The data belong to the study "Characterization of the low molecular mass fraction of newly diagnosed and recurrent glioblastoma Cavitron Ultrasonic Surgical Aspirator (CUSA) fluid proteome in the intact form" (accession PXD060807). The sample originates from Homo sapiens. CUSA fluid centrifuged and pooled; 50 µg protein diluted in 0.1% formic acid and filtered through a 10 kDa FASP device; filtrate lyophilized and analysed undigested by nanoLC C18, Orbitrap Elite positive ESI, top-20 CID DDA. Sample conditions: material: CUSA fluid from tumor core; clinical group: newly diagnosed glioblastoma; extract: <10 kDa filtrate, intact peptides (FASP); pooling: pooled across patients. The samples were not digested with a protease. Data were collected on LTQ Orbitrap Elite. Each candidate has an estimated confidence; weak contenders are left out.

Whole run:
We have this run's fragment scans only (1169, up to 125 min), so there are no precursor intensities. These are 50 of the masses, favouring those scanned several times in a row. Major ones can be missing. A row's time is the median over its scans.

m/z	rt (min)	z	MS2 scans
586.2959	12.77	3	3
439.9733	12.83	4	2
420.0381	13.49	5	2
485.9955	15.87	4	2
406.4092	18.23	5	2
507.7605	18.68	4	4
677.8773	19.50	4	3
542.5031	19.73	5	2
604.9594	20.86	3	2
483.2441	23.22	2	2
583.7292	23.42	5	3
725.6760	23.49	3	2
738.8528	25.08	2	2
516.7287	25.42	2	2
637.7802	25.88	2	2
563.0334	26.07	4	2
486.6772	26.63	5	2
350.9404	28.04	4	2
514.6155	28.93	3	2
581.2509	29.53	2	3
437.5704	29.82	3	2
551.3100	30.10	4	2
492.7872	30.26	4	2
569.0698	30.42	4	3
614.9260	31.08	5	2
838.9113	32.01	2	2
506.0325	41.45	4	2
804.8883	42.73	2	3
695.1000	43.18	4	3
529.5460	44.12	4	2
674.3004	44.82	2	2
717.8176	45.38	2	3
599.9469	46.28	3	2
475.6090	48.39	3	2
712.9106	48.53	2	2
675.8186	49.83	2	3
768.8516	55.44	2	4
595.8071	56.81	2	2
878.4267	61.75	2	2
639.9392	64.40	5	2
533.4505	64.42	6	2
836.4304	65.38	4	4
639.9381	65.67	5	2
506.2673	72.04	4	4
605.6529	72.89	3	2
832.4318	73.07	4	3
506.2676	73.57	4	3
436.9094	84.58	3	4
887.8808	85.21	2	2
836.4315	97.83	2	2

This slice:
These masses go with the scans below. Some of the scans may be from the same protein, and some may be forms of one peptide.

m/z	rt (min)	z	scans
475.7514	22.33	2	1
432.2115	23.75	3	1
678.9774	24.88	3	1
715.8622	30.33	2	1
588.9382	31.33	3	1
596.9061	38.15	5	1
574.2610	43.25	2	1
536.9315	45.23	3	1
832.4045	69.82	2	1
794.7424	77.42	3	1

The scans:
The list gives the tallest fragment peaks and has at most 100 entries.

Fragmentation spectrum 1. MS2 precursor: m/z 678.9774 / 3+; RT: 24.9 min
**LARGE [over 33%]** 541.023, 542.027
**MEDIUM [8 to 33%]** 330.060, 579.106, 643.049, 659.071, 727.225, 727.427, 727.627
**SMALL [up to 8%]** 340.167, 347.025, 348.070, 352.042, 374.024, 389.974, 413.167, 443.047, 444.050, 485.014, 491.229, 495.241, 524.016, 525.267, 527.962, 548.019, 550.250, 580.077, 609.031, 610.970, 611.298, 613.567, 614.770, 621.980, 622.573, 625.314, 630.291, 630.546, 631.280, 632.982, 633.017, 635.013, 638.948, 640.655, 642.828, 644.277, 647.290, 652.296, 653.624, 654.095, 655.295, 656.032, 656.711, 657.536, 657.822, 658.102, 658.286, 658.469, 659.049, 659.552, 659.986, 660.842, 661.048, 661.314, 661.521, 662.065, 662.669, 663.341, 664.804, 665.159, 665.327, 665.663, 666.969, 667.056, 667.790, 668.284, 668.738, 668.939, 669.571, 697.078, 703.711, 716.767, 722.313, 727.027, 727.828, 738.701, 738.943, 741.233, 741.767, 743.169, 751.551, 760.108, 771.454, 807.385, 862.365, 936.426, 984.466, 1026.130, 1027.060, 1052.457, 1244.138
Peak labels:
495.241  y5
340.167  y7++ +PS
807.385  y8 +Q
936.426  y9 +E
984.466  b10
550.250  b11++ +D
614.770  b12++ +E
661.314  y7-H2O
Best candidate: KAGEPDGESLDEQPSSSSSK [strong, 90%]
Source protein: Cdc42 effector protein 4 (CDC42EP4, Q9H3Q1)

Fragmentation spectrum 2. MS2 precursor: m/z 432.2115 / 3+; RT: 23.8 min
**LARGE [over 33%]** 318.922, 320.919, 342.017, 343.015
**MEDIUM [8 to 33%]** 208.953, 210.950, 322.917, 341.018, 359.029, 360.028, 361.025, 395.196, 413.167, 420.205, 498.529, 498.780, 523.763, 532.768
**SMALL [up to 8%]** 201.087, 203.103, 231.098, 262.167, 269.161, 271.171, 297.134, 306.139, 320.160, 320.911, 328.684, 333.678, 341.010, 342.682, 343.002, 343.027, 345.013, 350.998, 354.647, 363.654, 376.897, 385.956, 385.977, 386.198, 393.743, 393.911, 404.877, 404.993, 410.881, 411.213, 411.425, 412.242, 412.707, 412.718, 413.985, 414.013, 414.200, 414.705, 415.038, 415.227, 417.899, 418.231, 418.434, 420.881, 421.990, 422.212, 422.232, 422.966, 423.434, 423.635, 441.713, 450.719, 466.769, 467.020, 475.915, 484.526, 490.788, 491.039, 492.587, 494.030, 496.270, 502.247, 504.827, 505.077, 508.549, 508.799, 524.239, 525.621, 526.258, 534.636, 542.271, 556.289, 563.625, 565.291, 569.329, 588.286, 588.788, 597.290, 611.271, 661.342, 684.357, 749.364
Peak labels:
395.196  y3 +TKM(+15.99)
524.239  y4 +E
611.271  y5 +S
306.139  y5++
363.654  y6++ +D
532.768  y9++ +KPI
597.290  y10++ +E
231.098  b2 +TE
569.329  b5 +KPI
684.357  b6 +D
342.682  b6++
386.198  b7++ +S
450.719  b8++ +E
565.291  b10++ +TK
297.134  y5-H2O++
354.647  y6-H2O++
523.763  y9-H2O++
588.286  y10-H2O++
333.678  b6-H2O++
441.713  b8-H2O++
556.289  b10-H2O++
203.103  a2
410.881  prec-CH4SO+++
588.788  y10-H2O++ isotope
Best candidate: TEKPIDSETKM(+15.99) [strong, 90%]
Source protein: Excitatory amino acid transporter 1 (SLC1A3, P43003)

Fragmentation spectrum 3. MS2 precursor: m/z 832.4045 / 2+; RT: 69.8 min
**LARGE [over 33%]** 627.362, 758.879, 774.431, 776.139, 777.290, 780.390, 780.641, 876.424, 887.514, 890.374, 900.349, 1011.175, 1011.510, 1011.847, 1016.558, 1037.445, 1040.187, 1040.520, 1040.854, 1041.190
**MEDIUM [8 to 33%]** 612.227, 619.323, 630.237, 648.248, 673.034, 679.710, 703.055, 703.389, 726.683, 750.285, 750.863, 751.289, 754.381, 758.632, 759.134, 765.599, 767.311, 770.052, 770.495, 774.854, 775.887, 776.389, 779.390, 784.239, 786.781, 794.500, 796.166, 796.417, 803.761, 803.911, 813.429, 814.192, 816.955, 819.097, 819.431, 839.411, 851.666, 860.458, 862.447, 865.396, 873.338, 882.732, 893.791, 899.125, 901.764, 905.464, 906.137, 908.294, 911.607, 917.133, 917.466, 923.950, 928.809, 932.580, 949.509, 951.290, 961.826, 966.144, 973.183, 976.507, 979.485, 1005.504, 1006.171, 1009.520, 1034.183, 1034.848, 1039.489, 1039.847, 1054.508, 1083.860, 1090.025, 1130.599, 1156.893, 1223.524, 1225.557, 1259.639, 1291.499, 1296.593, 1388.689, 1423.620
Peak labels:
648.248  y5
777.290  y6 +E
890.374  y7 +I
1037.445  y8 +F
1223.524  y9 +W
627.362  b5
774.431  b6 +F
887.514  b7 +I
1016.558  b8 +E
1130.599  b9 +N
1259.639  b10 +E
1388.689  b11 +E
758.879  b12++ +Q
630.237  y5-H2O
Best candidate: LKQAWFIENEEQE [very strong, 99%]
Source protein: Annexin A1 (ANXA1, P04083)

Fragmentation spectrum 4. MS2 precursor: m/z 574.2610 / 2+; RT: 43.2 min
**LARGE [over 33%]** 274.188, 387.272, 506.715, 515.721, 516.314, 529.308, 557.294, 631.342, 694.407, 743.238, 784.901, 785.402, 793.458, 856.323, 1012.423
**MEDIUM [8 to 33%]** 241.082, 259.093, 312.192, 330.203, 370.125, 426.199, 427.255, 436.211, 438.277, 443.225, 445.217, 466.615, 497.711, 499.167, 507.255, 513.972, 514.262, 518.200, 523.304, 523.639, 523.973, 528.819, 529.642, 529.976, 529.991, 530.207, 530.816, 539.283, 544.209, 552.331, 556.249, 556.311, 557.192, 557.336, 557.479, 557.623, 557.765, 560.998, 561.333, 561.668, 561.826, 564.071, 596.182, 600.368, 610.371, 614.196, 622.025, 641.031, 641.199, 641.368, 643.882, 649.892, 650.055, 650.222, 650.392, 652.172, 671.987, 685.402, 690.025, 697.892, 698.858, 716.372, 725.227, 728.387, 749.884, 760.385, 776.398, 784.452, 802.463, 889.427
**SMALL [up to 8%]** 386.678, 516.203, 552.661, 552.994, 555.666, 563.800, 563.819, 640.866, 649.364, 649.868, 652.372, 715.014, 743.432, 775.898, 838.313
Peak labels:
274.188  y2 +RV
387.272  y3 +I
516.314  y4 +E
631.342  y5 +D
760.385  y6 +E
889.427  y7 +E
445.217  y7++
259.093  b2 +EE
515.721  b8++
436.211  y7-H2O++
241.082  b2-H2O
370.125  b3-H2O
499.167  b4-H2O
614.196  b5-H2O
743.238  b6-H2O
856.323  b7-H2O
1012.423  b8-H2O
506.715  b8-H2O++
514.262  int. DEIR
Best candidate: EEEEDEIRV [very strong, 99%]
Source protein: Cdc42 effector protein 4 (CDC42EP4, Q9H3Q1)

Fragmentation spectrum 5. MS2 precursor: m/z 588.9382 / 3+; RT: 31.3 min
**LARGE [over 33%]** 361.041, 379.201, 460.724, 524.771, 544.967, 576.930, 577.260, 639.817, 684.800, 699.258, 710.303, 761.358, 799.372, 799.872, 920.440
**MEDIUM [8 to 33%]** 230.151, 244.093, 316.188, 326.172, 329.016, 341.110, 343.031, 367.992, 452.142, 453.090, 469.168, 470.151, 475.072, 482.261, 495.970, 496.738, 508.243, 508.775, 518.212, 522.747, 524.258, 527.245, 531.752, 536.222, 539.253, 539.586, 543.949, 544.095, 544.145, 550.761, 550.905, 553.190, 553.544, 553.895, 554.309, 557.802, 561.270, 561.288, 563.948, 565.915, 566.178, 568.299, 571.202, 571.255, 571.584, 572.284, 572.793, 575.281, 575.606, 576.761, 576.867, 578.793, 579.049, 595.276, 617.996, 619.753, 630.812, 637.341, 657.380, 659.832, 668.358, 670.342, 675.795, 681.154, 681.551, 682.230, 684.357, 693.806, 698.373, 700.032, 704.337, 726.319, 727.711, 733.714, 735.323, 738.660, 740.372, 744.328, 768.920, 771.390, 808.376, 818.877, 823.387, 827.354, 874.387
Peak labels:
379.201  y3 +TKM
508.243  y4 +E
595.276  y5 +S
710.303  y6 +D
823.387  y7 +I
920.440  y8 +P
460.724  y8++
524.771  y9++ +K
639.817  y11++ +TE
704.337  y12++ +E
761.358  y13++ +N
818.877  y14++ +D
244.093  b2 +QD
693.806  b12++
744.328  b13++ +T
808.376  b14++ +K
577.260  y5-H2O
630.812  y11-H2O++
341.110  b3-NH3
469.168  b4-H2O
470.151  b4-NH3
571.202  b5-NH3
699.258  b6-H2O
827.354  b7-H2O
576.761  b10-H2O++
684.800  b12-H2O++
735.323  b13-H2O++
799.372  b14-H2O++
230.151  int. TK
326.172  int. PID
799.872  b14-H2O++ isotope
Best candidate: QDNETEKPIDSETKM [very strong, 99%]
Source protein: Excitatory amino acid transporter 1 (SLC1A3, P43003)

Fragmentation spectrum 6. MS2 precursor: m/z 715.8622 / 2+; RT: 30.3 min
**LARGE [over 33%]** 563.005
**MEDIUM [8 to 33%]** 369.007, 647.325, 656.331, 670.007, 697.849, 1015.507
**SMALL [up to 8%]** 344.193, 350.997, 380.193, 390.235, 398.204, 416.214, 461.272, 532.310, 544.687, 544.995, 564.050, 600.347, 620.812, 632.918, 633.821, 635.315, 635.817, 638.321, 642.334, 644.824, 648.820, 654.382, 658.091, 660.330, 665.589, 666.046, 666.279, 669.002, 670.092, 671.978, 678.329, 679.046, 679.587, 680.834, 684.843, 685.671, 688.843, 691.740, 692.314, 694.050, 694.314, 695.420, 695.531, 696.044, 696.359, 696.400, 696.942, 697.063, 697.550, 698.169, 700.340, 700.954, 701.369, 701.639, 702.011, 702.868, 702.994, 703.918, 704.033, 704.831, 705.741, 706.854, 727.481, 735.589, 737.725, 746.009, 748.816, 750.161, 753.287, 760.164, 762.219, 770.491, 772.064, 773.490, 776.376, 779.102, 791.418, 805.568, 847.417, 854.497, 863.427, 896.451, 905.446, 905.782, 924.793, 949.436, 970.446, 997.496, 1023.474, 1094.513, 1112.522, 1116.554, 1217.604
Peak labels:
390.235  y4
461.272  y5 +A
532.310  y6 +A
776.376  y8 +ED
847.417  y9 +A
1015.507  y11 +PA
1116.554  y12 +T
1217.604  y13 +T
644.824  y14++ +A
416.214  b5
970.446  b11
1112.522  b13 +AA
620.812  b14++ +K
656.331  b15++ +A
997.496  y11-H2O
635.817  y14-H2O++
398.204  b5-H2O
1023.474  b12-H2O
1094.513  b13-H2O
706.854  prec-H2O++
Best candidate: AAATTPAAEDAAAKAT [very strong, 99%]
Source protein: Neuromodulin (GAP43, P17677)

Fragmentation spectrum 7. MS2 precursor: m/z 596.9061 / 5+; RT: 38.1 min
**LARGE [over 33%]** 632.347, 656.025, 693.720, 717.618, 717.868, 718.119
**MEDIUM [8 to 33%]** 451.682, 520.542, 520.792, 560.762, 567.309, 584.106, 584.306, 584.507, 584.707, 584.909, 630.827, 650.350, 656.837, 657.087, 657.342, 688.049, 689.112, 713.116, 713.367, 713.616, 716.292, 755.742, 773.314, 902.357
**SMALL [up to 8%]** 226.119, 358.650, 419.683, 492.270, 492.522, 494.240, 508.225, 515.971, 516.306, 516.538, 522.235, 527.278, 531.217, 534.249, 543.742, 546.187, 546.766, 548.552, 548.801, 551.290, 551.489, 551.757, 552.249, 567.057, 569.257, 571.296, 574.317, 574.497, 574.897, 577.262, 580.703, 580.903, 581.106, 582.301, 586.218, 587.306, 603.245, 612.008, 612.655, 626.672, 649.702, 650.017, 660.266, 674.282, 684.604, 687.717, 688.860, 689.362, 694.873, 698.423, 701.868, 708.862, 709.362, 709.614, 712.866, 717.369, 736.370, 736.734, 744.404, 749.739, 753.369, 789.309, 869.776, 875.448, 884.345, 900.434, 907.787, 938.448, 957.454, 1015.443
Peak labels:
713.367  y11++
632.347  y15+++
656.025  y16+++ +A
1015.443  b8
508.225  b8++
543.742  b9++ +A
656.837  b11++ +LL
584.106  prec-CH4SO^5
584.306  prec-CH4SO^5 isotope
584.507  prec-CH4SO^5 2nd isotope
584.707  prec-CH4SO^5 3rd isotope
657.342  b11++ isotope
Best candidate: YIDEHELDALLKDLYEKNKKEM(+15.99)NI [weak, 50%]; alternatively YIDEHEDLALLKDLYEKNKKEM(+15.99)NI [very weak, 10%]
Source protein: Calretinin (CALB2, P22676), if the peptide is right

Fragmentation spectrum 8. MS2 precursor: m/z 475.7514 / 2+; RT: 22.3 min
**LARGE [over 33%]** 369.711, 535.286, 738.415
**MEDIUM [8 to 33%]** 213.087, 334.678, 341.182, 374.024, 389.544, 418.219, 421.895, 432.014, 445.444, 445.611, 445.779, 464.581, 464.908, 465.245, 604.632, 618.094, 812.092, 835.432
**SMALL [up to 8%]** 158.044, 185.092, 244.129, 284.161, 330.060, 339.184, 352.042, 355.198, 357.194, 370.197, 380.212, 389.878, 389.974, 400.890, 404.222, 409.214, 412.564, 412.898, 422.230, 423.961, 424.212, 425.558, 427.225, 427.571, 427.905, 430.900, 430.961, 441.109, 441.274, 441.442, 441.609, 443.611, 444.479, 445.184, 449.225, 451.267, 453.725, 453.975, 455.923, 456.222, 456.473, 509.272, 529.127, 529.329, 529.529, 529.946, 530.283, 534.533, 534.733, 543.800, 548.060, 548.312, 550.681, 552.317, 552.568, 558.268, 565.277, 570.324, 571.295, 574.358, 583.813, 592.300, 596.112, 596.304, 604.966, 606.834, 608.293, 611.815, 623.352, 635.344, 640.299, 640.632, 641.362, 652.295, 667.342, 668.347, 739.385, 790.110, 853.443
Peak labels: none made
Best candidate: unassigned

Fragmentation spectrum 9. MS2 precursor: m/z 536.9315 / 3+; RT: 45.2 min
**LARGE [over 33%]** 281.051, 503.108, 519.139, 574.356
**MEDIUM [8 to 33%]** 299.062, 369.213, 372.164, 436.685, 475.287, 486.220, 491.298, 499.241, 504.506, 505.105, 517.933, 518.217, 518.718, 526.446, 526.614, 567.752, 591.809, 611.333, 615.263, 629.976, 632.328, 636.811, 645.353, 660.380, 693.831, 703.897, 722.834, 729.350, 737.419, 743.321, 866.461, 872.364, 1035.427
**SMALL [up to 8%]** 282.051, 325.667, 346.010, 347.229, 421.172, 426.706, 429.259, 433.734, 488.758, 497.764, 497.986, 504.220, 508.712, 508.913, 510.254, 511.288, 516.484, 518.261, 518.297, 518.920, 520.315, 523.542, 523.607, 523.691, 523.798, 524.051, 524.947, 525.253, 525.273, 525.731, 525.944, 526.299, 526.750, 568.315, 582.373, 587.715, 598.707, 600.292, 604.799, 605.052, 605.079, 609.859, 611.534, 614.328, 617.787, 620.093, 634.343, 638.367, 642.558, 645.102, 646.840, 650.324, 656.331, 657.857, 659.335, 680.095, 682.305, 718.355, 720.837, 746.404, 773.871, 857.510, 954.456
Peak labels:
347.229  y3 +TVK
475.287  y4 +Q
574.356  y5 +V
737.419  y6 +Y
369.213  y6++
866.461  y7 +E
433.734  y7++
497.764  y8++ +Q
486.220  b4
615.263  b5 +E
743.321  b6 +Q
872.364  b7 +E
1035.427  b8 +Y
488.758  y8-H2O++
Best candidate: IENEEQEYVQTVK [very strong, 99%]
Source protein: Annexin A1 (ANXA1, P04083)

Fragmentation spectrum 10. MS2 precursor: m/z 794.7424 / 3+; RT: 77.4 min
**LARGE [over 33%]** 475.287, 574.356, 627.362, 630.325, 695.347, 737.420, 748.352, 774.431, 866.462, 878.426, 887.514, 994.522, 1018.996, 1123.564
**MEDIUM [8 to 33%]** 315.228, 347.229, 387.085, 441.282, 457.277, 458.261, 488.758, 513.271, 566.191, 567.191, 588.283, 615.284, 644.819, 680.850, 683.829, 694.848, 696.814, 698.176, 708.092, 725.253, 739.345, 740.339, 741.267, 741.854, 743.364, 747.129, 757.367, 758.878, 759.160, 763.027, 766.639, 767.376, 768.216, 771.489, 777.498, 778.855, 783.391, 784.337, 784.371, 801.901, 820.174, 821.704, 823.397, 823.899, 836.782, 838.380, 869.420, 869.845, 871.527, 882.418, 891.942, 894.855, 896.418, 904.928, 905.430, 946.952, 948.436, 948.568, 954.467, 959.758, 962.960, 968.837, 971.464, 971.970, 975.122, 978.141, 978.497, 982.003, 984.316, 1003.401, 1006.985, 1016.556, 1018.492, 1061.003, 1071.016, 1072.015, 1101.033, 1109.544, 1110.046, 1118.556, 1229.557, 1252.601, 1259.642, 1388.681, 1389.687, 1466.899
Against scan 3, the neutral mass is about 718.41 Da heavier. The peaks in common include scan 3's b5, b6, b7, b8, b10, b11 and b12++.
Peak labels:
347.229  y3 +TVK
475.287  y4 +Q
574.356  y5 +V
737.420  y6 +Y
866.462  y7 +E
994.522  y8 +Q
1123.564  y9 +E
1252.601  y10 +E
683.829  y11++ +N
748.352  y12++ +E
878.426  y14++ +FI
971.464  y15++ +W
1006.985  y16++ +A
1071.016  y17++ +Q
441.282  b4
627.362  b5 +W
774.431  b6 +F
887.514  b7 +I
1016.556  b8 +E
1259.642  b10 +NE
630.325  b10++
1388.681  b11 +E
694.848  b11++
758.878  b12++ +Q
823.397  b13++ +E
904.928  b14++ +Y
954.467  b15++ +V
1018.492  b16++ +Q
1118.556  b18++ +TV
457.277  y4-H2O
458.261  y4-NH3
488.758  y8-H2O++
739.345  y12-H2O++
869.420  y14-H2O++
962.960  y15-NH3++
896.418  b14-NH3++
1109.544  b18-H2O++
1110.046  b18-NH3++
695.347  b11++ isotope
823.899  b13++ isotope
905.430  b14++ isotope
971.970  y15++ isotope
1389.687  b11 isotope
Best candidate: LKQAWFIENEEQEYVQTVK [very strong, 99%]
Source protein: Annexin A1 (ANXA1, P04083)

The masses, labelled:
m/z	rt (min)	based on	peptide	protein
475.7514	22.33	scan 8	not assigned	-
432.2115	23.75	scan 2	TEKPIDSETKM(+15.99)	SLC1A3
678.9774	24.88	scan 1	KAGEPDGESLDEQPSSSSSK	CDC42EP4
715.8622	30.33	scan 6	AAATTPAAEDAAAKAT	GAP43
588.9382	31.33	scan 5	QDNETEKPIDSETKM	SLC1A3
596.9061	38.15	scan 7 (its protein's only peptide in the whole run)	YIDEHELDALLKDLYEKNKKEM(+15.99)NI (uncertain)	CALB2, if the peptide is right (rests on one peptide)
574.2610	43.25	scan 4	EEEEDEIRV	CDC42EP4
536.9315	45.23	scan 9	IENEEQEYVQTVK	ANXA1
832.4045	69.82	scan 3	LKQAWFIENEEQE	ANXA1
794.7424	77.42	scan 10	LKQAWFIENEEQEYVQTVK	ANXA1

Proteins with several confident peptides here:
- Scans 1 and 4: 2 peptides of Cdc42 effector protein 4 (CDC42EP4, Q9H3Q1). These scans cover residues 56-75 and 348-356 of its 356 residues.
- Scans 2 and 5: 2 peptides of Excitatory amino acid transporter 1 (SLC1A3, P43003). These scans cover residues 528-542 of its 542 residues.
- Scans 3, 9 and 10: 3 peptides of Annexin A1 (ANXA1, P04083). These scans cover residues 8-26 of its 346 residues.